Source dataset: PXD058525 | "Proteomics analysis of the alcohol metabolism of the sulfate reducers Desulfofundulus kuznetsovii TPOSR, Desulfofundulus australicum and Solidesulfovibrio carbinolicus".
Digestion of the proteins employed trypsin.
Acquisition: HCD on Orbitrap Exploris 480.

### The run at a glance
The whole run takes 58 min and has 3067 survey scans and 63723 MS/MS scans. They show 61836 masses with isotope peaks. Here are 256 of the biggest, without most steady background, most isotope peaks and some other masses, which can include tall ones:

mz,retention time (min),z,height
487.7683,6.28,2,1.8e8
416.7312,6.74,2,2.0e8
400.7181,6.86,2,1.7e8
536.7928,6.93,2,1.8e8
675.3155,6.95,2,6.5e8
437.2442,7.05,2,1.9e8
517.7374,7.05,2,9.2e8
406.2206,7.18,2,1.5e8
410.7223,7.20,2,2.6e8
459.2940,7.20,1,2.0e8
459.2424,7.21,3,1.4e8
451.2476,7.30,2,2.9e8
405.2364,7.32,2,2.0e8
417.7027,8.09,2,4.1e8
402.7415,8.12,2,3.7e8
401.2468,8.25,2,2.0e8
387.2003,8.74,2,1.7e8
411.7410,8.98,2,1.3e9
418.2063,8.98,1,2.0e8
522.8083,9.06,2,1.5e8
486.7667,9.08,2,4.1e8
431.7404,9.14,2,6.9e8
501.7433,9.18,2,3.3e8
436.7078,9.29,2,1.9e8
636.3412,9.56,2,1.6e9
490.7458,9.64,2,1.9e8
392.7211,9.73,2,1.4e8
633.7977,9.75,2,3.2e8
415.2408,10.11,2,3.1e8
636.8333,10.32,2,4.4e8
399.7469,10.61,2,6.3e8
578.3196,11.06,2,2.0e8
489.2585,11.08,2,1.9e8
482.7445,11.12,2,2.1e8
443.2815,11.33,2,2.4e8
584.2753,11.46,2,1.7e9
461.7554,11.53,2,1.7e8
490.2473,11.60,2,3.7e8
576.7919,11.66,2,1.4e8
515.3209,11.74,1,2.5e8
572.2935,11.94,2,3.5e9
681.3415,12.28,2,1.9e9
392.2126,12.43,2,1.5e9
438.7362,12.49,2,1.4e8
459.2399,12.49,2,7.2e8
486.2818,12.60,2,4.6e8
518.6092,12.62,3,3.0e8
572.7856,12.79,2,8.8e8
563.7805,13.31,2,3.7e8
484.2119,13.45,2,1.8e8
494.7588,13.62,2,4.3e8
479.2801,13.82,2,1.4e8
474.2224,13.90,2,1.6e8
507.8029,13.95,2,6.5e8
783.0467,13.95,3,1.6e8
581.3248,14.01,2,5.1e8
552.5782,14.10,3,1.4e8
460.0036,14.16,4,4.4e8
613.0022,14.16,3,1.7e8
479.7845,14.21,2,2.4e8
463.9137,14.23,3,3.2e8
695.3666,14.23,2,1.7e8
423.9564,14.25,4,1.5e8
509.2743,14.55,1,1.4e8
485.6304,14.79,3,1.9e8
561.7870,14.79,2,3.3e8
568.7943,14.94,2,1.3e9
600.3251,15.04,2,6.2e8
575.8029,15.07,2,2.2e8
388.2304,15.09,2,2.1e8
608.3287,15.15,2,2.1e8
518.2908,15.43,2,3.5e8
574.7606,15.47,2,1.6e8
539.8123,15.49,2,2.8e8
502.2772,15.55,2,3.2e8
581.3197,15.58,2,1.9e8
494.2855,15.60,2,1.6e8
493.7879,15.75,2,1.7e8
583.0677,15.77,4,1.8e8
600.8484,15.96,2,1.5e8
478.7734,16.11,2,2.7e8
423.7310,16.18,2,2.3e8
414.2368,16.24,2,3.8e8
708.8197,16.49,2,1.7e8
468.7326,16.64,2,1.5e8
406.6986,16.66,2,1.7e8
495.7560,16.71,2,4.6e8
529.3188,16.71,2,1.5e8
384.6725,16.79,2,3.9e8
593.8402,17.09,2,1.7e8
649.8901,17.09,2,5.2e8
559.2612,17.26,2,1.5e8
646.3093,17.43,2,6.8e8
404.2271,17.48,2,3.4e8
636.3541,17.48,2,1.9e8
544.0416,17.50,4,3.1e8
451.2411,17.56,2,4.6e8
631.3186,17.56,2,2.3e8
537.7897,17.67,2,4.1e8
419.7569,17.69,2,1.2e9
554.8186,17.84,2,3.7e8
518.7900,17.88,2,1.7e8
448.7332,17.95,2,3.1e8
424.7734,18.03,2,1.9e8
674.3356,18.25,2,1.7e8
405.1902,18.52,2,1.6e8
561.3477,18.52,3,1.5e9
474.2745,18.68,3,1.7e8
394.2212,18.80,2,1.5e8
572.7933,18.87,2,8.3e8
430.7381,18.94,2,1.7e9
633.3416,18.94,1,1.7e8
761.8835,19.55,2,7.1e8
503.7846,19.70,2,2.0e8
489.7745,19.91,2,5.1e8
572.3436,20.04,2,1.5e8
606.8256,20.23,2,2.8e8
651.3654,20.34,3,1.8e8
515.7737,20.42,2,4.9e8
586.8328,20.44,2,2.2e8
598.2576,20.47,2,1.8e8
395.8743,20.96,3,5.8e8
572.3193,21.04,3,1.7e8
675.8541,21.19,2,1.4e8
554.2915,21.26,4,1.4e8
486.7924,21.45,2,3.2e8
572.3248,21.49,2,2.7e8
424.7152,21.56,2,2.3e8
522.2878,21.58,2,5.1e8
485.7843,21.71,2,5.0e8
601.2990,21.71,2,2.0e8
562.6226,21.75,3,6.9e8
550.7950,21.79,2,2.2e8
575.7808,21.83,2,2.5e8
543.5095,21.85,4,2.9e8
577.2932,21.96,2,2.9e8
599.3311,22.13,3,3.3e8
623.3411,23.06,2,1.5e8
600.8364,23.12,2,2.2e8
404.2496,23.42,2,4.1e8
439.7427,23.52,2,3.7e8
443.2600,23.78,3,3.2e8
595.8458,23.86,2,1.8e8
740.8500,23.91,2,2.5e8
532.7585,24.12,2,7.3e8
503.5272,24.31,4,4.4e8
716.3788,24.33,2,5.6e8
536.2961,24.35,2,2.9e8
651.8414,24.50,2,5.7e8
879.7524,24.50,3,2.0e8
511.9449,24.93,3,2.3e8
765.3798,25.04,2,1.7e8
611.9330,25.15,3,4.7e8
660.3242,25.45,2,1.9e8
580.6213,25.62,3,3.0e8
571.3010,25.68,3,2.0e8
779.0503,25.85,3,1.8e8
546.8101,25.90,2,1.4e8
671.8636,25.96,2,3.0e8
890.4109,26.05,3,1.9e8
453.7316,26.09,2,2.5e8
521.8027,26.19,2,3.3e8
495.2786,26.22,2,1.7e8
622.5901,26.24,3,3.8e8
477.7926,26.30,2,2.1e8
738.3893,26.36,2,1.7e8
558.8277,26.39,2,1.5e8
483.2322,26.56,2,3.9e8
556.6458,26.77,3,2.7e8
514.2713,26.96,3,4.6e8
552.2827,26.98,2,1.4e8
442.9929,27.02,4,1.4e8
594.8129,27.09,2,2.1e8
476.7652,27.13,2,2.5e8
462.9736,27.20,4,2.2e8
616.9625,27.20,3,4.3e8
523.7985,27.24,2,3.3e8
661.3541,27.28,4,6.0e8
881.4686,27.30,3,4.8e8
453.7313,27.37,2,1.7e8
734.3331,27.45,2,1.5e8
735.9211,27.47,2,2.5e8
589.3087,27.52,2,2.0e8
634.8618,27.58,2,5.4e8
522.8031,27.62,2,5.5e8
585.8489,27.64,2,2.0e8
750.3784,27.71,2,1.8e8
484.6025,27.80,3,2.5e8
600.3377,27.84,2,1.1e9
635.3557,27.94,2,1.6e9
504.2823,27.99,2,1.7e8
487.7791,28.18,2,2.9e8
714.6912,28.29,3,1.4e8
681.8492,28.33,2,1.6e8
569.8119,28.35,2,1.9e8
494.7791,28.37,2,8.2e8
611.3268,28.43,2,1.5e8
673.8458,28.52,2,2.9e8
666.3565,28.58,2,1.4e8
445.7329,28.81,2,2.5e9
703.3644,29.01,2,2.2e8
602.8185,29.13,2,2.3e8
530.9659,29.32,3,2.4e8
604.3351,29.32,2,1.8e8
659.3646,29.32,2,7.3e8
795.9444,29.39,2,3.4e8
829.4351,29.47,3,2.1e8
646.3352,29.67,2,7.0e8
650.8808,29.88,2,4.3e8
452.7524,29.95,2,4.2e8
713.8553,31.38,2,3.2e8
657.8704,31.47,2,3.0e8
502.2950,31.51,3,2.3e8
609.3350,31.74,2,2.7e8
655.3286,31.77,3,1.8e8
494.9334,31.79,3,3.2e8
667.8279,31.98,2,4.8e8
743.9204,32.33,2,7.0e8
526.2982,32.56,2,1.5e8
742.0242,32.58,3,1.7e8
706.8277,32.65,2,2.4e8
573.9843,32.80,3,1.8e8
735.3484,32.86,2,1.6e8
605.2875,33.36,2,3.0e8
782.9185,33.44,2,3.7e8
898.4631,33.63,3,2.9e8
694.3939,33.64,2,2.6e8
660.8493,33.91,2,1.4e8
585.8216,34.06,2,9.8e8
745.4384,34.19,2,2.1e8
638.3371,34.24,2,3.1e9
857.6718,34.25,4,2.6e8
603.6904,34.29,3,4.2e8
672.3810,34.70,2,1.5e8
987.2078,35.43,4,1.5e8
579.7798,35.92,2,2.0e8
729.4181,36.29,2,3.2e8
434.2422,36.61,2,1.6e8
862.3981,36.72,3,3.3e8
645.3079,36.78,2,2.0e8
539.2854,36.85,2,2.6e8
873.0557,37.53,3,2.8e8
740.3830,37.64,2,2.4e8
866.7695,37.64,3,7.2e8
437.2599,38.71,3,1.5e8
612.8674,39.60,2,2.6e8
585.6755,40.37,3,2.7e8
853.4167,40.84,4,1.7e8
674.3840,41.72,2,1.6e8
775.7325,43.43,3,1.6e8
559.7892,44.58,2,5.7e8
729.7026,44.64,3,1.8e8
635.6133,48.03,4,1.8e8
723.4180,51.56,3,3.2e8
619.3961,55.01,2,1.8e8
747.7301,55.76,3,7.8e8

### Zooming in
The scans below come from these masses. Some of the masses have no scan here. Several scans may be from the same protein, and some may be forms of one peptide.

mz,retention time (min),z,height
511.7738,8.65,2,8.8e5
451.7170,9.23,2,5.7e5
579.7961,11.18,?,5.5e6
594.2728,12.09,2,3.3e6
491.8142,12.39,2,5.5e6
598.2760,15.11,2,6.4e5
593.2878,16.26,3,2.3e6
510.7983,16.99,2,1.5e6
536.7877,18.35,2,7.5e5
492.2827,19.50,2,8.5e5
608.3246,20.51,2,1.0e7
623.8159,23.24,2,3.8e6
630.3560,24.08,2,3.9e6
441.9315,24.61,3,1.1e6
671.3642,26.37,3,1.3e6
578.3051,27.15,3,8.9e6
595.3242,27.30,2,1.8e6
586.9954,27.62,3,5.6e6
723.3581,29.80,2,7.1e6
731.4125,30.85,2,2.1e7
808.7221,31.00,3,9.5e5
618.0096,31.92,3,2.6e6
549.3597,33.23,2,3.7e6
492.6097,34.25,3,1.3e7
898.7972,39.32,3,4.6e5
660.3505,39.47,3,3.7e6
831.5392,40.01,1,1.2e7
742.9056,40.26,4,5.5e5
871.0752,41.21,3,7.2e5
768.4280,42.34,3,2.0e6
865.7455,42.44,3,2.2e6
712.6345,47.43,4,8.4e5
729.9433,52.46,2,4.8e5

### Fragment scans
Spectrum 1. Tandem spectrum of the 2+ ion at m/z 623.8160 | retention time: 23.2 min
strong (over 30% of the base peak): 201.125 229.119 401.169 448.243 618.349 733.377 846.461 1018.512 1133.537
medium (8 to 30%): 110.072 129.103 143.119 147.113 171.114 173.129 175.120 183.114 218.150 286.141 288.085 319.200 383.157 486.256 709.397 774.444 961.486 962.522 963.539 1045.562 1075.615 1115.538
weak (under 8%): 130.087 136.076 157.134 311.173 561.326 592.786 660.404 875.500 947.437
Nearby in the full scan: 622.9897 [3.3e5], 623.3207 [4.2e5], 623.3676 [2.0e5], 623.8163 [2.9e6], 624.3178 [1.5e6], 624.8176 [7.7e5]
Proposed peptide: LDGDLDGIETAK (prob. 99%)
Protein: Response regulator (C3Y92_19335, A0A4P6HQ71, Solidesulfovibrio carbinolicus)
Fragment annotation: {"129.103": "y(1)-H2O", "130.087": "y(1)-NH3", "143.119": "int. GI-CO", "147.113": "y(1)", "171.114": "int. GI", "201.125": "a(2)", "218.150": "y(2)", "229.119": "b(2)", "286.141": "b(3)", "288.085": "int. DGD", "319.200": "y(3)", "383.157": "b(4)-H2O", "401.169": "b(4)", "448.243": "y(4)", "561.326": "y(5)", "618.349": "y(6)", "733.377": "y(7)", "846.461": "y(8)", "961.486": "y(9)", "1018.512": "y(10)", "1115.538": "y(11)-H2O", "1133.537": "y(11)"}

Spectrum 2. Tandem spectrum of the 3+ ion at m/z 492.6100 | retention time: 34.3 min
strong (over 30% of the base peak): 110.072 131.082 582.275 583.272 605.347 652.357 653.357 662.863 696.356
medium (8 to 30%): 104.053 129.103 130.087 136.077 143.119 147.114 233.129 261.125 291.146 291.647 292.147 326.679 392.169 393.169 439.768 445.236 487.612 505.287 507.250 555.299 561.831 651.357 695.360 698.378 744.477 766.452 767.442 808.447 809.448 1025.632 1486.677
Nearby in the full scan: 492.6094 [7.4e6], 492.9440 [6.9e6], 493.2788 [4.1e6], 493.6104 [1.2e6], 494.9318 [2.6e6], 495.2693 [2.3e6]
Proposed peptide: unidentified

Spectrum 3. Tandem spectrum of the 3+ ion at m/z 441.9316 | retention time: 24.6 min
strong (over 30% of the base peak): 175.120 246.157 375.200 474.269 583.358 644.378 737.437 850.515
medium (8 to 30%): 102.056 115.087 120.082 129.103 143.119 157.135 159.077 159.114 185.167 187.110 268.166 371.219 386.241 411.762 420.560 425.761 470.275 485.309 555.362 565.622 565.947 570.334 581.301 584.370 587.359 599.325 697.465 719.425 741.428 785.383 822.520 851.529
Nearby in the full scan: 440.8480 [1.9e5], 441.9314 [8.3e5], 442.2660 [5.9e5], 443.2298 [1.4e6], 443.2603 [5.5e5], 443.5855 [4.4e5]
Proposed peptide: ALRLEPGLVEAR (prob. 99%)
Protein: Methyltransferase domain-containing protein (C3Y92_06625, A0A4P6HJ96, Solidesulfovibrio carbinolicus)
Fragment annotation: {"102.056": "imm. E", "157.135": "a(2)", "175.120": "y(1)", "246.157": "y(2)", "268.166": "int. PGL", "371.219": "y(7)²⁺", "375.200": "y(3)", "425.761": "b(8)²⁺", "474.269": "y(4)", "555.362": "a(5)", "570.334": "y(10)²⁺", "583.358": "b(5)", "587.359": "y(5)", "644.378": "y(6)", "719.425": "b(7)-H2O", "737.437": "b(7)", "741.428": "y(7)", "822.520": "a(8)", "850.515": "b(8)"}

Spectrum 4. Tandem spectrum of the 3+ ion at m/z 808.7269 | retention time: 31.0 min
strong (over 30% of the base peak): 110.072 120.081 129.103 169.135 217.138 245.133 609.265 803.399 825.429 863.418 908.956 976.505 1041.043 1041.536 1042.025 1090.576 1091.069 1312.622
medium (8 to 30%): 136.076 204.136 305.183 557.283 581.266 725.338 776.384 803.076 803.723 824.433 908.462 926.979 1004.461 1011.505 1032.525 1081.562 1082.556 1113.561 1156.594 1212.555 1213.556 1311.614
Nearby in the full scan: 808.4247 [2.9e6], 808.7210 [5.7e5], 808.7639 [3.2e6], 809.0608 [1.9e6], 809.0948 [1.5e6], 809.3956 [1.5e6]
Proposed peptide: EAAEAHPDLMFVHISGDDALTGK (prob. 90%)
Protein: BMP family ABC transporter substrate-binding protein (C3Y92_18815, A0A4P6HPF8, Solidesulfovibrio carbinolicus)
Fragment annotation: {"110.072": "imm. H", "120.081": "imm. F", "129.103": "y(1)-H2O", "204.136": "y(2)", "305.183": "y(3)", "557.283": "y(11)²⁺", "609.265": "b(6)", "776.384": "y(8)", "863.418": "y(9)", "908.462": "y(17)²⁺", "976.505": "y(10)", "1113.561": "y(11)", "1212.555": "b(11)", "1213.556": "b(11)+i", "1311.614": "b(12)", "1312.622": "b(12)+i"}

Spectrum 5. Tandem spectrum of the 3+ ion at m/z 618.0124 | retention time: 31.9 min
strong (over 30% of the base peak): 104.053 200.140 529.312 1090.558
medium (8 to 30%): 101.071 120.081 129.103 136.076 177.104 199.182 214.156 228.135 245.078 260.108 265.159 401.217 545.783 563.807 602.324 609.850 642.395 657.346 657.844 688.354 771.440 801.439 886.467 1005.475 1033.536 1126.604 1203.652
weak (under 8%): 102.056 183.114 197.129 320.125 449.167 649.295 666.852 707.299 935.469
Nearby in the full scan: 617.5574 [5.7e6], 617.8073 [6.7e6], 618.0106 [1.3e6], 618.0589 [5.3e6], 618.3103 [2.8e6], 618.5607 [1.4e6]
Proposed peptide: IIGLEAEPEVIAAYHAR (prob. 60%)
Protein: Methyltransferase domain-containing protein (C3Y92_06625, A0A4P6HJ96, Solidesulfovibrio carbinolicus), if the peptide is right
Fragment annotation: {"102.056": "imm. E", "136.076": "imm. Y", "199.182": "a(2)", "563.807": "y(10)²⁺", "688.354": "y(6)", "801.439": "y(7)", "1126.604": "y(10)"}
Probably mixed in: NLEKDGYNAMQIGFDEIPERK, 4+, precursor 617.56. Ions: b(2) 228.135, y(4) 529.312, y(5) 642.395, y(6) 771.440, y(7) 886.467, y(8) 1033.536, y(9) 1090.558

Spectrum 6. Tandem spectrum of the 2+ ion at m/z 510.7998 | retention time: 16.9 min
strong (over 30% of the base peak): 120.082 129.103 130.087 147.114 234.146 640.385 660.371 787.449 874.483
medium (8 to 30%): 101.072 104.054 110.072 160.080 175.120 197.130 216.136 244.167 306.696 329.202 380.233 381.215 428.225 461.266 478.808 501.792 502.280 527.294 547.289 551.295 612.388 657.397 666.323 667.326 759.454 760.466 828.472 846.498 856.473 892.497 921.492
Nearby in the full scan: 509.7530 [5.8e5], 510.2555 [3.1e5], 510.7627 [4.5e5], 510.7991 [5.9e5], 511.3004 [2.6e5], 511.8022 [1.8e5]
Proposed peptide: VGDRVLFSK (prob. 90%)
Fragment annotation: {"120.082": "imm. F", "129.103": "a(2)", "130.087": "y(1)-NH3", "147.114": "y(1)", "216.136": "y(2)-H2O", "234.146": "y(2)", "381.215": "y(3)", "428.225": "b(4)", "461.266": "y(8)²⁺", "501.792": "p-H2O²⁺", "502.280": "p-NH3²⁺", "527.294": "b(5)", "612.388": "a(6)", "640.385": "b(6)", "759.454": "a(7)", "787.449": "b(7)", "856.473": "b(8)-H2O", "874.483": "b(8)"}

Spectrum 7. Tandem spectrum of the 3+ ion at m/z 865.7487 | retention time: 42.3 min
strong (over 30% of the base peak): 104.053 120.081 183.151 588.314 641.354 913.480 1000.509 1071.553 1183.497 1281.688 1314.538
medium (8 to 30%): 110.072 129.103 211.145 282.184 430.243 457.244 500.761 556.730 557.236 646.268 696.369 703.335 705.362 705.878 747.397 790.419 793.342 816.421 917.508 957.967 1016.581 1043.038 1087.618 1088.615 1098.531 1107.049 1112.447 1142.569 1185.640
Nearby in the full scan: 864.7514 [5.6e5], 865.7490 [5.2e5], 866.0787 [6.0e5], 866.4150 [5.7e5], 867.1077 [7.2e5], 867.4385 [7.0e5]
Proposed peptide: MYHDVFGFDAMPLASPLDSAPGTR (prob. 99%)
Protein: Uncharacterized protein (C3Y92_00595, A0A4P6HH68, Solidesulfovibrio carbinolicus)
Fragment annotation: {"104.053": "imm. M", "110.072": "imm. H", "120.081": "imm. F", "183.151": "int. PL-CO", "211.145": "int. PL", "282.184": "int. PLA", "430.243": "y(4)", "457.244": "y(9)²⁺", "500.761": "y(10)²⁺", "556.730": "b(9)²⁺", "557.236": "b(9)²⁺+i", "588.314": "y(6)", "641.354": "y(13)²⁺", "646.268": "b(5)", "703.335": "y(7)", "793.342": "b(6)", "816.421": "y(8)", "913.480": "y(9)", "1000.509": "y(10)", "1071.553": "y(11)", "1112.447": "b(9)", "1183.497": "b(10)", "1281.688": "y(13)", "1314.538": "b(11)"}

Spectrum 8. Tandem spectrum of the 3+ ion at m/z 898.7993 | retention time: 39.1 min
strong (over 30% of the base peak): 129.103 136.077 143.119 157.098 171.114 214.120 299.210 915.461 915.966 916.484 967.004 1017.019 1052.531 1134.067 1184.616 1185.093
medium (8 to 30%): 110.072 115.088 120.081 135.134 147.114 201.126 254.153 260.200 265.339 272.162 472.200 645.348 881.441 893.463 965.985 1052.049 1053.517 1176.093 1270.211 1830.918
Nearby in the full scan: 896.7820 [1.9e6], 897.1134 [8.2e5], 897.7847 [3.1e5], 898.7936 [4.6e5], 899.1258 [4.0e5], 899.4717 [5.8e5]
Proposed peptide: no confident match

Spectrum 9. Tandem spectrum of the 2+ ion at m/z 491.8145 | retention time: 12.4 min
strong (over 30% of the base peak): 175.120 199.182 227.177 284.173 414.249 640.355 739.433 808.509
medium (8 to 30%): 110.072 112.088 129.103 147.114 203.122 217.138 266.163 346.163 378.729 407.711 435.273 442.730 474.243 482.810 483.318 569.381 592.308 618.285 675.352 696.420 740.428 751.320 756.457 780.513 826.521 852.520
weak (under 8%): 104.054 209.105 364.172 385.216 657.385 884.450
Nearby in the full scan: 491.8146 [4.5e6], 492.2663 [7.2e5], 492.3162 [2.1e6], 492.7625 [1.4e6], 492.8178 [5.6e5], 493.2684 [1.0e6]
Proposed peptide: LIVSRPAAR (prob. 99%)
Protein: Uncharacterized protein (C3Y92_00595, A0A4P6HH68, Solidesulfovibrio carbinolicus)
Fragment annotation: {"112.088": "imm. R-NH3", "175.120": "y(1)", "199.182": "a(2)", "227.177": "b(2)", "378.729": "y(7)²⁺", "414.249": "y(4)", "435.273": "y(8)²⁺", "482.810": "p-H2O²⁺", "569.381": "b(5)", "640.355": "y(6)-NH3", "657.385": "y(6)", "756.457": "y(7)", "780.513": "a(8)", "808.509": "b(8)"}

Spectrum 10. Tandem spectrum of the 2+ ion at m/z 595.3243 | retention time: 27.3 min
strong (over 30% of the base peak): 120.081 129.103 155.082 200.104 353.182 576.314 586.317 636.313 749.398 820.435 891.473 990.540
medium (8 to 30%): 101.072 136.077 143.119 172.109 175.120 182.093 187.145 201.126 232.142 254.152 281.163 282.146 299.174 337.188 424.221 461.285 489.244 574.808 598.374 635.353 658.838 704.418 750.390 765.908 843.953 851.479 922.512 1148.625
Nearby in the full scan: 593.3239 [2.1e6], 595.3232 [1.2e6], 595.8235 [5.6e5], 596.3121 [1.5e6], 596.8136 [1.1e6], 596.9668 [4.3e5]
Proposed peptide: QAVAALFQEGR (prob. 99%)
Protein: Methyltransferase domain-containing protein (C3Y92_06625, A0A4P6HJ96, Solidesulfovibrio carbinolicus)
Fragment annotation: {"101.072": "a(1)", "120.081": "imm. F", "172.109": "a(2)", "175.120": "y(1)", "182.093": "b(2)-H2O", "200.104": "b(2)", "232.142": "y(2)", "281.163": "b(3)-H2O", "282.146": "b(3)-NH3", "299.174": "b(3)", "353.182": "b(4)-NH3", "424.221": "b(5)-NH3", "489.244": "y(4)", "586.317": "p-H2O²⁺", "636.313": "y(5)", "749.398": "y(6)", "820.435": "y(7)", "891.473": "y(8)", "990.540": "y(9)"}

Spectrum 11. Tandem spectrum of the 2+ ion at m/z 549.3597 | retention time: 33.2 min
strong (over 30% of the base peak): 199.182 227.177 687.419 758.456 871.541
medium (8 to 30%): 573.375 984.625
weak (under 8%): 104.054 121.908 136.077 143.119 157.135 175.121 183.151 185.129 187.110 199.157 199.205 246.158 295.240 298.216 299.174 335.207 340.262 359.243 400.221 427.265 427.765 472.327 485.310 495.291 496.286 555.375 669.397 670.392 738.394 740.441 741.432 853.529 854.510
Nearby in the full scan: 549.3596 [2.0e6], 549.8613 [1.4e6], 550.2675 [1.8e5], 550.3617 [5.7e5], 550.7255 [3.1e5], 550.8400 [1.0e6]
Proposed peptide: ILLANTLLAR (prob. 99%)
Protein: Methyltransferase domain-containing protein (C3Y92_06625, A0A4P6HJ96, Solidesulfovibrio carbinolicus)
Fragment annotation: {"157.135": "int. LA-CO", "175.121": "y(1)", "185.129": "int. LA", "199.182": "a(2)", "227.177": "b(2)", "246.158": "y(2)", "298.216": "int. LLA", "299.174": "int. LAN", "335.207": "y(6)-H2O²⁺", "340.262": "b(3)", "359.243": "y(3)", "400.221": "int. LANT", "427.265": "y(8)-H2O²⁺", "427.765": "y(8)-NH3²⁺", "472.327": "y(4)", "573.375": "y(5)", "670.392": "y(6)-NH3", "687.419": "y(6)", "740.441": "y(7)-H2O", "741.432": "y(7)-NH3", "758.456": "y(7)", "853.529": "y(8)-H2O", "854.510": "y(8)-NH3", "871.541": "y(8)", "984.625": "y(9)"}

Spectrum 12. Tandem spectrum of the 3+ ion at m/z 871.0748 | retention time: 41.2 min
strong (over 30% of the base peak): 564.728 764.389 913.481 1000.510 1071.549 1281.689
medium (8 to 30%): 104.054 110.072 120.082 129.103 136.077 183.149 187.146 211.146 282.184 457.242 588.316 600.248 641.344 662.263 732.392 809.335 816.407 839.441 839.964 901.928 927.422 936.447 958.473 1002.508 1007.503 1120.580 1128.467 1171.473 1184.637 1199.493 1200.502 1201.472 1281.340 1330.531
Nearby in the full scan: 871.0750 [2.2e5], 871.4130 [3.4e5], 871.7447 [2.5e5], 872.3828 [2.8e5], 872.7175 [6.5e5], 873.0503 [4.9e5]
Compared with scan 7, this peptide measures about 15.98 Da heavier. Recurring here: that scan's y(6), y(9), y(9)²⁺, y(10), y(11), y(13) and y(13)²⁺. Moved by the same mass, divided by the ion's charge: scan 7's b(6) to 809.335, b(9)²⁺ to 564.728, b(10) to 1199.493, b(11) to 1330.531.
Proposed peptide: M[+15.9949]YHDVFGFDAMPLASPLDSAPGTR (prob. 90%)
Protein: Uncharacterized protein (C3Y92_00595, A0A4P6HH68, Solidesulfovibrio carbinolicus)
Fragment annotation: {"104.054": "imm. M", "110.072": "imm. H", "120.082": "imm. F", "136.077": "imm. Y", "183.149": "int. PL-CO", "211.146": "int. PL", "282.184": "int. PLA", "457.242": "y(9)²⁺", "564.728": "b(9)²⁺", "588.316": "y(6)", "600.248": "b(10)²⁺", "641.344": "y(13)²⁺", "662.263": "b(5)", "809.335": "b(6)", "913.481": "y(9)", "1000.510": "y(10)", "1071.549": "y(11)", "1128.467": "b(9)", "1184.637": "y(12)", "1199.493": "b(10)", "1200.502": "b(10)+i", "1281.689": "y(13)", "1330.531": "b(11)"}

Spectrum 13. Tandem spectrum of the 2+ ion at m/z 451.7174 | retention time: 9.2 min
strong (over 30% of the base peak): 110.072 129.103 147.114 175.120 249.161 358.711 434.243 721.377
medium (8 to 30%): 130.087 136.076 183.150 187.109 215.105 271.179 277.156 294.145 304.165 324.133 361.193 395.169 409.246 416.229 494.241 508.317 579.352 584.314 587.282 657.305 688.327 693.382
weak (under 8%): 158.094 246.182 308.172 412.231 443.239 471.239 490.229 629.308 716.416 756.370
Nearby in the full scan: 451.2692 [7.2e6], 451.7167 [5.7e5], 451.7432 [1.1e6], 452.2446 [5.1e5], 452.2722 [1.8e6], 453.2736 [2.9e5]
Proposed peptide: DVTPADER (prob. 99%)
Protein: Methyltransferase domain-containing protein (C3Y92_06625, A0A4P6HJ96, Solidesulfovibrio carbinolicus)
Fragment annotation: {"158.094": "y(1)-NH3", "175.120": "y(1)", "187.109": "a(2)", "215.105": "b(2)", "294.145": "y(5)²⁺", "304.165": "y(2)", "490.229": "y(4)", "587.282": "y(5)", "688.327": "y(6)"}
Probably mixed in: ADHAVYVK, 2+, precursor 451.74. Ions: y(1) 147.114, y(2) 246.182, b(3) 324.133, b(4) 395.169, y(3) 409.246, b(5) 494.241, y(4) 508.317, y(5) 579.352, b(6) 657.305, y(6) 716.416, b(7) 756.370

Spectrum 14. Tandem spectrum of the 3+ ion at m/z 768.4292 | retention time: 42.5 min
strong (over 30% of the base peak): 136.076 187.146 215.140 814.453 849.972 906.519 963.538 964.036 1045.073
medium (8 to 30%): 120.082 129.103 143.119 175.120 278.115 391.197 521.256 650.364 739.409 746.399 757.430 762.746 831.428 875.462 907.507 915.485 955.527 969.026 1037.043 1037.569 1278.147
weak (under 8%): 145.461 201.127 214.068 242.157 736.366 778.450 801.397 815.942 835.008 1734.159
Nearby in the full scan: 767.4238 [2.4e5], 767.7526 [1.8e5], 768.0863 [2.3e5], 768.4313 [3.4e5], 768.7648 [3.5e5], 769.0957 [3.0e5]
Proposed peptide: TLYNLANTLYALGRPAEAVPR (prob. 90%)
Protein: Methyltransferase domain-containing protein (C3Y92_06625, A0A4P6HJ96, Solidesulfovibrio carbinolicus)
Fragment annotation: {"136.076": "imm. Y", "175.120": "y(1)", "187.146": "a(2)", "215.140": "b(2)", "278.115": "int. YN", "391.197": "int. LYN", "650.364": "y(12)²⁺", "739.409": "y(7)", "757.430": "y(14)²⁺", "762.746": "p-NH3³⁺", "814.453": "y(15)²⁺", "849.972": "y(16)²⁺", "906.519": "y(17)²⁺", "963.538": "y(18)²⁺", "964.036": "y(18)²⁺+i", "1045.073": "y(19)²⁺"}

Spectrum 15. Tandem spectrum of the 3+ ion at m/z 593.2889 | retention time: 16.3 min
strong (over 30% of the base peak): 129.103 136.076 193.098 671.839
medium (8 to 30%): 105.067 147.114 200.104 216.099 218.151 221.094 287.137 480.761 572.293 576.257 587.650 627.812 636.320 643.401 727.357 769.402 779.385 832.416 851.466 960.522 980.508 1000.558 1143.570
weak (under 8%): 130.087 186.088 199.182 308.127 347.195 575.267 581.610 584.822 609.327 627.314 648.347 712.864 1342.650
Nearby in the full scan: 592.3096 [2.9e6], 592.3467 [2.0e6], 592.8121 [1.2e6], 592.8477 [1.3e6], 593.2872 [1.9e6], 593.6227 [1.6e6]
Proposed peptide: GYSQAQYEGGKYVEAK (prob. 99%)
Protein: BMP family ABC transporter substrate-binding protein (C3Y92_18815, A0A4P6HPF8, Solidesulfovibrio carbinolicus)
Fragment annotation: {"129.103": "y(1)-H2O", "130.087": "y(1)-NH3", "136.076": "imm. Y", "147.114": "y(1)", "193.098": "a(2)", "200.104": "int. QA", "216.099": "int. SQ", "218.151": "y(2)", "221.094": "b(2)", "287.137": "int. SQA", "308.127": "b(3)", "347.195": "y(3)", "572.293": "y(10)²⁺", "576.257": "b(11)-H2O²⁺", "609.327": "y(5)", "627.314": "y(11)-H2O²⁺", "627.812": "y(11)-NH3²⁺", "636.320": "y(11)²⁺", "671.839": "y(12)²⁺", "727.357": "y(13)-NH3²⁺", "779.385": "y(14)²⁺", "851.466": "y(8)", "980.508": "y(9)", "1143.570": "y(10)"}

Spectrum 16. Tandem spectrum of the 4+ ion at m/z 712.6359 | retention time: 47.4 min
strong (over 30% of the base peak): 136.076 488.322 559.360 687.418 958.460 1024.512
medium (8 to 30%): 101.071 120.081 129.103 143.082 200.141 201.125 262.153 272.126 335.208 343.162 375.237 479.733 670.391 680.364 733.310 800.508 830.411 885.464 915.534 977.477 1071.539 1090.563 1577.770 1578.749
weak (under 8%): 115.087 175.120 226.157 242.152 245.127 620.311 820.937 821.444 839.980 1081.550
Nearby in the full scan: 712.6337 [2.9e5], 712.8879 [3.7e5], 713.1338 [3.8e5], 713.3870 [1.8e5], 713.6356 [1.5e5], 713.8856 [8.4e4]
Proposed peptide: AAEAKPFDFLPKPLDEYDLQALLSR (prob. 99%)
Protein: Response regulator (C3Y92_19335, A0A4P6HQ71, Solidesulfovibrio carbinolicus)
Fragment annotation: {"101.071": "imm. Q", "115.087": "a(2)", "120.081": "imm. F", "136.076": "imm. Y", "143.082": "b(2)", "175.120": "y(1)", "200.141": "int. AK", "201.125": "int. LS", "226.157": "int. KP", "242.152": "int. LQ", "245.127": "y(2)-NH3", "262.153": "y(2)", "272.126": "b(3)", "335.208": "y(6)-H2O²⁺", "343.162": "b(4)", "375.237": "y(3)", "488.322": "y(4)", "559.360": "y(5)", "620.311": "int. PFDFL", "670.391": "y(6)-NH3", "680.364": "int. PKPLDE", "687.418": "y(6)", "733.310": "int. PLDEYD", "800.508": "y(7)", "820.937": "b(15)²⁺", "821.444": "b(15)²⁺+i", "830.411": "b(8)", "885.464": "b(16)²⁺", "915.534": "y(8)", "977.477": "b(9)", "1024.512": "b(18)²⁺", "1090.563": "b(10)"}

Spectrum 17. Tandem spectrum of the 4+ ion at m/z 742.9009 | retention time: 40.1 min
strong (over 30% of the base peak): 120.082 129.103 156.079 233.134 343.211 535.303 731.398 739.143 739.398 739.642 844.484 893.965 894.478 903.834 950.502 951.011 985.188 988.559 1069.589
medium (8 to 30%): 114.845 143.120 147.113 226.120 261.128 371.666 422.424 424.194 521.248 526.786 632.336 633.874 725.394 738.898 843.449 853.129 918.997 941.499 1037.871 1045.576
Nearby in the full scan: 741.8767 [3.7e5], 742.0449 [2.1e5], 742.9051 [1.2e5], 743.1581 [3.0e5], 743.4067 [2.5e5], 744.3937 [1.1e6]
Proposed peptide: M[+15.9949]LYLDKVNPADRPGVTIPQLVDDLAAK (prob. 90%)
Protein: BMP family ABC transporter substrate-binding protein (C3Y92_18815, A0A4P6HPF8, Solidesulfovibrio carbinolicus)
Fragment annotation: {"129.103": "y(1)-H2O", "147.113": "y(1)", "226.120": "int. PQ", "233.134": "a(2)", "261.128": "b(2)", "424.194": "b(3)", "526.786": "y(10)-NH3²⁺", "535.303": "y(10)²⁺", "632.336": "y(6)", "731.398": "y(7)", "843.449": "b(15)²⁺", "844.484": "y(8)", "893.965": "b(16)²⁺", "941.499": "b(26)³⁺", "950.502": "b(17)²⁺", "951.011": "b(17)²⁺+i", "988.559": "y(19)²⁺", "1045.576": "y(20)²⁺", "1069.589": "y(10)"}

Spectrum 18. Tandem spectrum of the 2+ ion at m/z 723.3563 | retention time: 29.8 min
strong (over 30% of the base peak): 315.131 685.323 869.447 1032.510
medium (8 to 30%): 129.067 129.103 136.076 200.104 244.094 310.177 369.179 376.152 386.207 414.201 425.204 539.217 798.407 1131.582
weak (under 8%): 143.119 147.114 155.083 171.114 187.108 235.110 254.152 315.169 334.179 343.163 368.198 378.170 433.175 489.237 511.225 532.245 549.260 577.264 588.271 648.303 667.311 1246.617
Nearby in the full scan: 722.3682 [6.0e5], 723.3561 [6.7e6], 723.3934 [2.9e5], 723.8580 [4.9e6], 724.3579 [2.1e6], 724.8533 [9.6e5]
Proposed peptide: AGADVYALPYDYK (prob. 99%)
Protein: BMP family ABC transporter substrate-binding protein (C3Y92_18815, A0A4P6HPF8, Solidesulfovibrio carbinolicus)
Fragment annotation: {"129.067": "b(2)", "129.103": "y(1)-H2O", "136.076": "imm. Y", "147.114": "y(1)", "200.104": "b(3)", "235.110": "int. YA", "244.094": "int. GAD", "310.177": "y(2)", "315.131": "b(4)", "334.179": "int. VYA", "343.163": "int. GADV", "376.152": "int. PYD", "378.170": "int. DVY", "386.207": "a(5)", "414.201": "b(5)", "425.204": "y(3)", "489.237": "int. LPYD", "539.217": "int. PYDY", "577.264": "b(6)", "588.271": "y(4)", "648.303": "b(7)", "667.311": "y(5)-H2O", "685.323": "y(5)", "798.407": "y(6)", "869.447": "y(7)", "1032.510": "y(8)", "1131.582": "y(9)", "1246.617": "y(10)"}

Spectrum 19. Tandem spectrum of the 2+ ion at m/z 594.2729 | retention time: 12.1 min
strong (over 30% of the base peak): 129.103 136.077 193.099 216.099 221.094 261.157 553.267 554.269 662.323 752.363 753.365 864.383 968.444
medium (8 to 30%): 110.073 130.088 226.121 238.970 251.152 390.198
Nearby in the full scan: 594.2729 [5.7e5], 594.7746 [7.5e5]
Compared with scan 15, this peptide measures about 590.31 Da lighter. The peaks in common include that scan's b(2). Shifted by that mass: that scan's y(8) to 261.157 (y(3) here), y(9) to 390.198 (y(4) here), y(10) to 553.267 (y(5) here).
Proposed peptide: GYSQAQYEGGK (prob. 99%)
Protein: BMP family ABC transporter substrate-binding protein (C3Y92_18815, A0A4P6HPF8, Solidesulfovibrio carbinolicus)
Fragment annotation: {"129.103": "y(1)-H2O", "130.088": "y(1)-NH3", "136.077": "imm. Y", "193.099": "a(2)", "216.099": "int. SQ", "221.094": "b(2)", "261.157": "y(3)", "390.198": "y(4)", "553.267": "y(5)", "752.363": "y(7)"}

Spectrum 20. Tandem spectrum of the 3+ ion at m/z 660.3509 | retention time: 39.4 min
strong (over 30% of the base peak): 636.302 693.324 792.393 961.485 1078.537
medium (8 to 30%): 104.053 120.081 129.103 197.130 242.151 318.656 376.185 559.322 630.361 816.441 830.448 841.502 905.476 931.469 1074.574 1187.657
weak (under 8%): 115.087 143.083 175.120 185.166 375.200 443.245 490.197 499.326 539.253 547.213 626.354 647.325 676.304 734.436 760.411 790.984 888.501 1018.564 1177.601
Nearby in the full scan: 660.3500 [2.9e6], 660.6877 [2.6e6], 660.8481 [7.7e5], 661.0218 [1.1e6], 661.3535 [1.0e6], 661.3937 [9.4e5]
Proposed peptide: ADKPLTFGMLLVGPYNDK (prob. 99%)
Protein: BMP family ABC transporter substrate-binding protein (C3Y92_18815, A0A4P6HPF8, Solidesulfovibrio carbinolicus)
Fragment annotation: {"104.053": "imm. M", "120.081": "imm. F", "129.103": "y(1)-H2O", "318.656": "y(5)²⁺", "376.185": "y(3)", "490.197": "int. PYND", "539.253": "y(4)", "626.354": "b(6)", "636.302": "y(5)", "647.325": "int. PLTFGM", "676.304": "y(6)-NH3", "693.324": "y(6)", "792.393": "y(7)", "830.448": "b(8)", "905.476": "y(8)", "961.485": "b(9)", "1018.564": "y(9)", "1074.574": "b(10)", "1187.657": "b(11)"}

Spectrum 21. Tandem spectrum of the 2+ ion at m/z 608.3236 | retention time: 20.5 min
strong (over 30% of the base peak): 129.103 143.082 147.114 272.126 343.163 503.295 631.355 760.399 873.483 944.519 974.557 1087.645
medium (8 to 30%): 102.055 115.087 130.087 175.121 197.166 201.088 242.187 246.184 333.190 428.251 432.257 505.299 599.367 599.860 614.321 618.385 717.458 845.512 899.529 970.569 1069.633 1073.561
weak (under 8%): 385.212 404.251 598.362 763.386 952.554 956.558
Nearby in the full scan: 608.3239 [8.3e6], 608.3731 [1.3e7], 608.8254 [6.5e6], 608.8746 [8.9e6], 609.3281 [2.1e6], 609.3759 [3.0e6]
Proposed peptide: AAEALEQGLSAR (prob. 99%)
Protein: Uncharacterized protein (C3Y92_00595, A0A4P6HH68, Solidesulfovibrio carbinolicus)
Fragment annotation: {"102.055": "imm. E", "115.087": "a(2)", "143.082": "b(2)", "175.121": "y(1)", "201.088": "int. AE", "272.126": "b(3)", "333.190": "y(3)", "343.163": "b(4)", "385.212": "int. AEAL", "503.295": "y(5)", "631.355": "y(6)", "760.399": "y(7)", "873.483": "y(8)", "944.519": "y(9)", "1073.561": "y(10)"}
Probably mixed in: KLEQVLTSAVK, 2+, precursor 608.37. Ions: y(1) 147.114, b(2) 242.187, y(2) 246.184, y(4) 404.251, y(5) 505.299, b(5) 598.362, y(6) 618.385, y(7) 717.458, y(8) 845.512, b(8) 899.529, y(9) 974.557, b(10) 1069.633, y(10) 1087.645

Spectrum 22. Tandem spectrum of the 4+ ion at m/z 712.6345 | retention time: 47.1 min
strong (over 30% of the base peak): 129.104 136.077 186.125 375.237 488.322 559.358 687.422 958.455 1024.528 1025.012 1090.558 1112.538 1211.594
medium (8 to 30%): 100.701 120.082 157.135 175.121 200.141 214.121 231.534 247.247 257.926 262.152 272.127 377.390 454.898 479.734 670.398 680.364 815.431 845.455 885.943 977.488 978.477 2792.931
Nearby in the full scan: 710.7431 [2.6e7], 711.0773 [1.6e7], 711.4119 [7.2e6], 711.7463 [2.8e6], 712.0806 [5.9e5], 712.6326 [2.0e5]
Same precursor as scan 16 and at about the same time. Recurring here: that scan's b(10), b(18)²⁺, y(1), y(2), y(3), y(4), y(5) and y(6).
Proposed peptide: AAEAKPFDFLPKPLDEYDLQALLSR (prob. 90%)
Protein: Response regulator (C3Y92_19335, A0A4P6HQ71, Solidesulfovibrio carbinolicus)
Fragment annotation: {"120.082": "imm. F", "136.077": "imm. Y", "175.121": "y(1)", "200.141": "int. AK", "262.152": "y(2)", "272.127": "b(3)", "375.237": "y(3)", "488.322": "y(4)", "559.358": "y(5)", "670.398": "y(6)-NH3", "680.364": "int. PKPLDE", "687.422": "y(6)", "977.488": "b(9)", "1024.528": "b(18)²⁺", "1090.558": "b(10)"}

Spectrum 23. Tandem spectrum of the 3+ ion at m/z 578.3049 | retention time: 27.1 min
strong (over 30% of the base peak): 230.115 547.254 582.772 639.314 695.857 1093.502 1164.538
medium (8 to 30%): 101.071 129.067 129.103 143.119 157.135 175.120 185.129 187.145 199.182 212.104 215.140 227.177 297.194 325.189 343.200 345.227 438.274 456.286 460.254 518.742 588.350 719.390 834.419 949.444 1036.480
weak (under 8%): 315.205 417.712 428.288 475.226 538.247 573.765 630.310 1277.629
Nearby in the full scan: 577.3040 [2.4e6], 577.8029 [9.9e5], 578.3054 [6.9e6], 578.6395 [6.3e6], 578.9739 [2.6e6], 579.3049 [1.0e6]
Proposed peptide: GATLILAGSDDMKDGIR (prob. 99%)
Protein: BMP family ABC transporter substrate-binding protein (C3Y92_18815, A0A4P6HPF8, Solidesulfovibrio carbinolicus)
Fragment annotation: {"101.071": "a(2)", "129.067": "b(2)", "157.135": "int. LA-CO", "175.120": "y(1)", "185.129": "int. LA", "187.145": "int. TL-CO", "199.182": "int. LI-CO", "212.104": "b(3)-H2O", "215.140": "int. TL", "227.177": "int. LI", "230.115": "b(3)", "315.205": "a(4)", "325.189": "b(4)-H2O", "343.200": "b(4)", "345.227": "y(3)", "417.712": "y(7)²⁺", "428.288": "a(5)", "438.274": "b(5)-H2O", "456.286": "b(5)", "460.254": "y(4)", "475.226": "y(8)²⁺", "518.742": "y(9)²⁺", "538.247": "y(10)-H2O²⁺", "547.254": "y(10)²⁺", "573.765": "y(11)-H2O²⁺", "582.772": "y(11)²⁺", "588.350": "y(5)", "630.310": "y(12)-H2O²⁺", "639.314": "y(12)²⁺", "695.857": "y(13)²⁺", "719.390": "y(6)", "834.419": "y(7)", "949.444": "y(8)", "1036.480": "y(9)", "1093.502": "y(10)", "1164.538": "y(11)", "1277.629": "y(12)"}

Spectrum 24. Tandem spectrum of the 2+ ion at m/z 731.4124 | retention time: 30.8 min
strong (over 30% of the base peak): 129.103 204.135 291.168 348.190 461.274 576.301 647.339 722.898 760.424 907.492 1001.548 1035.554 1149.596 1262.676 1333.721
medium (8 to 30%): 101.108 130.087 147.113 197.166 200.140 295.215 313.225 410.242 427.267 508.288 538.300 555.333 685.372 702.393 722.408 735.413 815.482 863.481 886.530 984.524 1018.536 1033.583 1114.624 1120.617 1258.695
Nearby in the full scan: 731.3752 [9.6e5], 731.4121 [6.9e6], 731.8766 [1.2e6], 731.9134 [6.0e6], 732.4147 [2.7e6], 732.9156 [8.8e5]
Proposed peptide: KALNQFIADLGSGK (prob. 99%)
Protein: BMP family ABC transporter substrate-binding protein (C3Y92_18815, A0A4P6HPF8, Solidesulfovibrio carbinolicus)
Fragment annotation: {"101.108": "a(1)", "129.103": "y(1)-H2O", "130.087": "y(1)-NH3", "147.113": "y(1)", "200.140": "b(2)", "204.135": "y(2)", "291.168": "y(3)", "295.215": "b(3)-H2O", "313.225": "b(3)", "348.190": "y(4)", "410.242": "b(4)-NH3", "427.267": "b(4)", "461.274": "y(5)", "538.300": "b(5)-NH3", "555.333": "b(5)", "576.301": "y(6)", "647.339": "y(7)", "685.372": "b(6)-NH3", "702.393": "b(6)", "722.408": "p-H2O²⁺", "722.898": "p-NH3²⁺", "760.424": "y(8)", "815.482": "b(7)", "907.492": "y(9)", "984.524": "b(9)-NH3", "1001.548": "b(9)", "1035.554": "y(10)", "1114.624": "b(10)", "1149.596": "y(11)", "1258.695": "b(12)", "1262.676": "y(12)", "1333.721": "y(13)"}
Probably mixed in: DPESGIQNLGLYR, 2+, precursor 731.38. Ions: y(4) 508.288, y(6) 735.413, y(7) 863.481, y(9) 1033.583, y(10) 1120.617

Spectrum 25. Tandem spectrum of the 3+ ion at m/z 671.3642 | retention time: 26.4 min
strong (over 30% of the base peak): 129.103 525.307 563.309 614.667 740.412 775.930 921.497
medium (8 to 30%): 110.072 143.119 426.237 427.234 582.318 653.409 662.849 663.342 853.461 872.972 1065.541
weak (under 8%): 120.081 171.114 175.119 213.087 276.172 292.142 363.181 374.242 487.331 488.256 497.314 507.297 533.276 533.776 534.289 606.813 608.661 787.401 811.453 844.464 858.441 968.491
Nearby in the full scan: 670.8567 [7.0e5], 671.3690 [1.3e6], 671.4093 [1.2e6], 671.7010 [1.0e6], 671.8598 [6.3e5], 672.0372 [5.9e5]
Proposed peptide: AVPGHAGLLERPWPEAVGR (prob. 90%)
Protein: Methyltransferase domain-containing protein (C3Y92_06625, A0A4P6HJ96, Solidesulfovibrio carbinolicus)
Fragment annotation: {"110.072": "imm. H", "143.119": "a(2)", "171.114": "b(2)", "175.119": "y(1)", "292.142": "int. PGH", "363.181": "int. PGHA", "534.289": "y(9)²⁺", "582.318": "y(16)³⁺", "614.667": "y(17)³⁺", "740.412": "y(13)²⁺", "775.930": "y(14)²⁺", "844.464": "y(15)²⁺", "872.972": "y(16)²⁺", "921.497": "y(17)²⁺"}
Probably mixed in: KFPDPYYIAAR, 2+, precursor 670.86. Ions: b(2) 276.172, b(4) 488.256, y(7) 853.461, y(8) 968.491, y(9) 1065.541

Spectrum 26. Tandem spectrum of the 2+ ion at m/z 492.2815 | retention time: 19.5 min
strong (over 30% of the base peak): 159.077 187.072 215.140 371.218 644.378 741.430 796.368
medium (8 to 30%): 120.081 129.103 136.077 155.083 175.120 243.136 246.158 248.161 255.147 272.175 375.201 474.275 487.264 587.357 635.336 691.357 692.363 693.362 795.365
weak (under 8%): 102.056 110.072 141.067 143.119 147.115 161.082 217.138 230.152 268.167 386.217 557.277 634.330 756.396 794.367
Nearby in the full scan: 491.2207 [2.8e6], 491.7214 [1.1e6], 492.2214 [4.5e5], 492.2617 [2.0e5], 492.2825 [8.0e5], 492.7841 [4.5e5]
Relative to scan 3, this peptide measures about 340.22 Da lighter. Recurring here: that scan's y(1), y(2), y(3), y(4), y(5), y(6), y(7) and y(7)²⁺. Moved by the same mass: scan 3's b(5) to 243.136 (b(2) here).
Proposed peptide: LEPGLVEAR (prob. 99%)
Protein: Methyltransferase domain-containing protein (C3Y92_06625, A0A4P6HJ96, Solidesulfovibrio carbinolicus)
Fragment annotation: {"102.056": "imm. E", "155.083": "int. PG", "175.120": "y(1)", "215.140": "a(2)", "243.136": "b(2)", "246.158": "y(2)", "268.167": "int. PGL", "371.218": "y(7)²⁺", "375.201": "y(3)", "474.275": "y(4)", "587.357": "y(5)", "644.378": "y(6)", "741.430": "y(7)"}

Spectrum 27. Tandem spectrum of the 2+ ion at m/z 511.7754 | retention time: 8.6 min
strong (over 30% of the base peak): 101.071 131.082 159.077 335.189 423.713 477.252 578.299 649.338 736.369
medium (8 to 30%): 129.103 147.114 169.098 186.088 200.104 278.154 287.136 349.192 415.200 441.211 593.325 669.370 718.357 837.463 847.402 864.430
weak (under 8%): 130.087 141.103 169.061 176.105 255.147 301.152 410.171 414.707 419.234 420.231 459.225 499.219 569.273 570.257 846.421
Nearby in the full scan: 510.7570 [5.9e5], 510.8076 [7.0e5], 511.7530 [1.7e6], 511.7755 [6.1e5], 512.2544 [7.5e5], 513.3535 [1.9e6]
Proposed peptide: GQPAPAAGTPR (prob. 60%)
Protein: Methyltransferase domain-containing protein (C3Y92_06625, A0A4P6HJ96, Solidesulfovibrio carbinolicus), if the peptide is right
Fragment annotation: {"101.071": "imm. Q", "169.061": "b(2)-NH3", "186.088": "b(2)", "255.147": "a(3)", "335.189": "y(7)²⁺", "419.234": "y(9)²⁺", "669.370": "y(7)", "837.463": "y(9)"}

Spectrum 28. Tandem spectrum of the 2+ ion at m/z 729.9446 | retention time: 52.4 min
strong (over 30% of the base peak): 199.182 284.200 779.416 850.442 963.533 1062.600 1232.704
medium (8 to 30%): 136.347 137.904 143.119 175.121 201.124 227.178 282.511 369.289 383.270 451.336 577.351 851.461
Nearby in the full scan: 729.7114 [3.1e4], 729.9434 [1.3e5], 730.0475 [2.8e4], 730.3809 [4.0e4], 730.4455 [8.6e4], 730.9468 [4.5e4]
Proposed peptide: LLGLVLASDLFAAR (prob. 99%)
Protein: Uncharacterized protein (C3Y92_00595, A0A4P6HH68, Solidesulfovibrio carbinolicus)
Fragment annotation: {"175.121": "y(1)", "199.182": "a(2)", "227.178": "b(2)", "284.200": "b(3)", "383.270": "int. LGLV", "577.351": "y(5)", "779.416": "y(7)", "850.442": "y(8)", "963.533": "y(9)", "1062.600": "y(10)", "1232.704": "y(12)"}

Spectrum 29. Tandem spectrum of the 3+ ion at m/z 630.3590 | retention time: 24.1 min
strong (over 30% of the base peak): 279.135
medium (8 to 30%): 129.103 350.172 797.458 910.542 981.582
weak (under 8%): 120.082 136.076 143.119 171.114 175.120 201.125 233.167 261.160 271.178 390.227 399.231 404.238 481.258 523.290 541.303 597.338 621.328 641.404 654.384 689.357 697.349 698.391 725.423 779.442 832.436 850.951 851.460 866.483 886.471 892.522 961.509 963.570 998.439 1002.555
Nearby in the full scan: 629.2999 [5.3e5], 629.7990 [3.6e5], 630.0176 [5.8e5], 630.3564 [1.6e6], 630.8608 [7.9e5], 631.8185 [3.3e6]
Proposed peptide: QNLVITQLTTEVNFLR (prob. 55%)
Protein: Stage 0 sporulation protein A homolog (SAMN02745218_00560, A0A1M4USI5, Desulfofundulus australicus), if the peptide is right
Fragment annotation: {"120.082": "imm. F", "175.120": "y(1)", "271.178": "y(2)-NH3", "481.258": "y(8)-H2O²⁺", "779.442": "b(7)-H2O", "797.458": "b(7)", "892.522": "b(8)-H2O", "910.542": "b(8)", "961.509": "y(8)-H2O"}

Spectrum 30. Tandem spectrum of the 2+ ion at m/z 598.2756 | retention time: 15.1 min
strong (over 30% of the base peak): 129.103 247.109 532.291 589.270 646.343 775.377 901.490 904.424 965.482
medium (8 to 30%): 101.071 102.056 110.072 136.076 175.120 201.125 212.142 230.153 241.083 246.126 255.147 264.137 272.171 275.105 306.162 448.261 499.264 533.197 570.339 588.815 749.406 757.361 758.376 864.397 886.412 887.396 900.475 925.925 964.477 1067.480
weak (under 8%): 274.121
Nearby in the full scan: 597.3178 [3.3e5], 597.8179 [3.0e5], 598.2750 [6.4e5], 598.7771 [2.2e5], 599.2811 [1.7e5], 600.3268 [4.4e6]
Proposed peptide: QYEENPYPR (prob. 99%)
Protein: Methyltransferase domain-containing protein (C3Y92_06625, A0A4P6HJ96, Solidesulfovibrio carbinolicus)
Fragment annotation: {"101.071": "a(1)", "102.056": "imm. E", "136.076": "imm. Y", "175.120": "y(1)", "255.147": "y(2)-NH3", "264.137": "a(2)", "272.171": "y(2)", "274.121": "b(2)-H2O", "275.105": "b(2)-NH3", "532.291": "y(4)", "533.197": "b(4)-NH3", "589.270": "p-H2O²⁺", "646.343": "y(5)", "757.361": "y(6)-H2O", "775.377": "y(6)", "886.412": "y(7)-H2O", "887.396": "y(7)-NH3", "904.424": "y(7)", "1067.480": "y(8)"}

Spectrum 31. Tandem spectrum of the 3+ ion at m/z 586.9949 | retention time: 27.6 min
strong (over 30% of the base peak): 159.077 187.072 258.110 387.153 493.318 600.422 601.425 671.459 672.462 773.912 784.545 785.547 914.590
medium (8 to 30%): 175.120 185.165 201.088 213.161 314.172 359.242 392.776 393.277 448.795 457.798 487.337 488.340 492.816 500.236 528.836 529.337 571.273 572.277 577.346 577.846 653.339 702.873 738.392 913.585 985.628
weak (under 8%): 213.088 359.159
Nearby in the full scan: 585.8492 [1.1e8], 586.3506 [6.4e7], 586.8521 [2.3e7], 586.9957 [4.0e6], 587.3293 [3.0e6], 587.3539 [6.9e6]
Proposed peptide: VLAAVGSGQEAINAFRR (prob. 90%)
Protein: Response regulator (C3Y92_19335, A0A4P6HQ71, Solidesulfovibrio carbinolicus)
Fragment annotation: {"175.120": "y(1)", "185.165": "a(2)", "213.161": "b(2)", "493.318": "b(6)-H2O", "653.339": "y(12)²⁺", "702.873": "y(13)²⁺", "738.392": "y(14)²⁺", "773.912": "y(15)²⁺"}
Probably mixed in: DAAELALKAIR, 2+, precursor 585.85. Ions: b(2) 187.072, b(3) 258.110, y(3) 359.242, b(4) 387.153, y(4) 487.337, b(5) 500.236, b(6) 571.273, y(5) 600.422, y(6) 671.459, y(7) 784.545, y(8) 913.585

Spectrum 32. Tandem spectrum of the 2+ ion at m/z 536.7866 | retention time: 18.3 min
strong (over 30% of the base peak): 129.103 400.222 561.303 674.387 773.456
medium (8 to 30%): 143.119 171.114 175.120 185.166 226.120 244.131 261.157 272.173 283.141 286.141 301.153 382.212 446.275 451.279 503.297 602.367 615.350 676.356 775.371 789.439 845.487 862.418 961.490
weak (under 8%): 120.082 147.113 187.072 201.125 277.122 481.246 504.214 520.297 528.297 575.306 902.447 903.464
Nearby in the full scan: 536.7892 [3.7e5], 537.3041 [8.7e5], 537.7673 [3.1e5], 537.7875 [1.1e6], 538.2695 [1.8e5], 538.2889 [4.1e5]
Proposed peptide: GLDATPETIR (prob. 90%)
Protein: Methyltransferase domain-containing protein (C3Y92_06625, A0A4P6HJ96, Solidesulfovibrio carbinolicus)
Fragment annotation: {"143.119": "a(2)", "171.114": "b(2)", "175.120": "y(1)", "286.141": "b(3)", "615.350": "y(5)"}

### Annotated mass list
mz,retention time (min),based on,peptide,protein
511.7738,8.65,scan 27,GQPAPAAGTPR (uncertain),"Methyltransferase domain-containing protein (A0A4P6HJ96), if the peptide is right"
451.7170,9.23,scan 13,DVTPADER,Methyltransferase domain-containing protein (A0A4P6HJ96)
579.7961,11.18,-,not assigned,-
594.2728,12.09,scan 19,GYSQAQYEGGK,BMP family ABC transporter substrate-binding protein (A0A4P6HPF8)
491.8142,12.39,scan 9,LIVSRPAAR,Uncharacterized protein (A0A4P6HH68)
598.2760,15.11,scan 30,QYEENPYPR,Methyltransferase domain-containing protein (A0A4P6HJ96)
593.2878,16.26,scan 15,GYSQAQYEGGKYVEAK,BMP family ABC transporter substrate-binding protein (A0A4P6HPF8)
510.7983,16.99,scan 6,VGDRVLFSK,-
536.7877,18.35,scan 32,GLDATPETIR,Methyltransferase domain-containing protein (A0A4P6HJ96)
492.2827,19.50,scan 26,LEPGLVEAR,Methyltransferase domain-containing protein (A0A4P6HJ96)
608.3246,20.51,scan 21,AAEALEQGLSAR,Uncharacterized protein (A0A4P6HH68)
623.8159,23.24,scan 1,LDGDLDGIETAK,Response regulator (A0A4P6HQ71)
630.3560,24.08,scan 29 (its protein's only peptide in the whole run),QNLVITQLTTEVNFLR (uncertain),"Stage 0 sporulation protein A homolog (A0A1M4USI5), if the peptide is right (rests on one peptide)"
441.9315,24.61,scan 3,ALRLEPGLVEAR,Methyltransferase domain-containing protein (A0A4P6HJ96)
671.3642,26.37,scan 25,AVPGHAGLLERPWPEAVGR,Methyltransferase domain-containing protein (A0A4P6HJ96)
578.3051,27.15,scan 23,GATLILAGSDDMKDGIR,BMP family ABC transporter substrate-binding protein (A0A4P6HPF8)
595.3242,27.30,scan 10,QAVAALFQEGR,Methyltransferase domain-containing protein (A0A4P6HJ96)
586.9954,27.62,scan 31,VLAAVGSGQEAINAFRR,Response regulator (A0A4P6HQ71)
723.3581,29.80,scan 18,AGADVYALPYDYK,BMP family ABC transporter substrate-binding protein (A0A4P6HPF8)
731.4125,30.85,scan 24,KALNQFIADLGSGK,BMP family ABC transporter substrate-binding protein (A0A4P6HPF8)
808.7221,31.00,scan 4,EAAEAHPDLMFVHISGDDALTGK,BMP family ABC transporter substrate-binding protein (A0A4P6HPF8)
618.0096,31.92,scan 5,IIGLEAEPEVIAAYHAR (uncertain),"Methyltransferase domain-containing protein (A0A4P6HJ96), if the peptide is right"
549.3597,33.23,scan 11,ILLANTLLAR,Methyltransferase domain-containing protein (A0A4P6HJ96)
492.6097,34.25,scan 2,not assigned,-
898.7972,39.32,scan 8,not assigned,-
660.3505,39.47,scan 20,ADKPLTFGMLLVGPYNDK,BMP family ABC transporter substrate-binding protein (A0A4P6HPF8)
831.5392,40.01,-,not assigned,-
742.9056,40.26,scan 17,M[+15.9949]LYLDKVNPADRPGVTIPQLVDDLAAK,BMP family ABC transporter substrate-binding protein (A0A4P6HPF8)
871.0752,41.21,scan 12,M[+15.9949]YHDVFGFDAMPLASPLDSAPGTR,Uncharacterized protein (A0A4P6HH68)
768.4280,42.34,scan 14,TLYNLANTLYALGRPAEAVPR,Methyltransferase domain-containing protein (A0A4P6HJ96)
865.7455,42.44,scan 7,MYHDVFGFDAMPLASPLDSAPGTR,Uncharacterized protein (A0A4P6HH68)
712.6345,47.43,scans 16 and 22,AAEAKPFDFLPKPLDEYDLQALLSR,Response regulator (A0A4P6HQ71)
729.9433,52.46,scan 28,LLGLVLASDLFAAR,Uncharacterized protein (A0A4P6HH68)

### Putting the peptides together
- Scans 1, 16, 22 and 31: 3 peptides of Response regulator (C3Y92_19335, A0A4P6HQ71, Solidesulfovibrio carbinolicus). These scans cover residues 30-46, 58-69 and 94-118 of its 125 residues.
- Scans 3, 10, 11, 13, 14, 25, 26, 30 and 32: 9 peptides of Methyltransferase domain-containing protein (C3Y92_06625, A0A4P6HJ96, Solidesulfovibrio carbinolicus). These scans cover residues 19-29, 152-172, 210-231, 378-385, 447-465, 501-509 and 667-676 of its 785 residues. Scans 5 and 27 may belong here too.
- Scans 4, 15, 17, 18, 19, 20, 23 and 24: 8 peptides of BMP family ABC transporter substrate-binding protein (C3Y92_18815, A0A4P6HPF8, Solidesulfovibrio carbinolicus). These scans cover residues 24-57, 63-129, 252-264 and 334-347 of its 392 residues.
- Scans 7, 9, 12, 21 and 28: 4 peptides of Uncharacterized protein (C3Y92_00595, A0A4P6HH68, Solidesulfovibrio carbinolicus). These scans cover residues 1-50 and 262-270 of its 280 residues.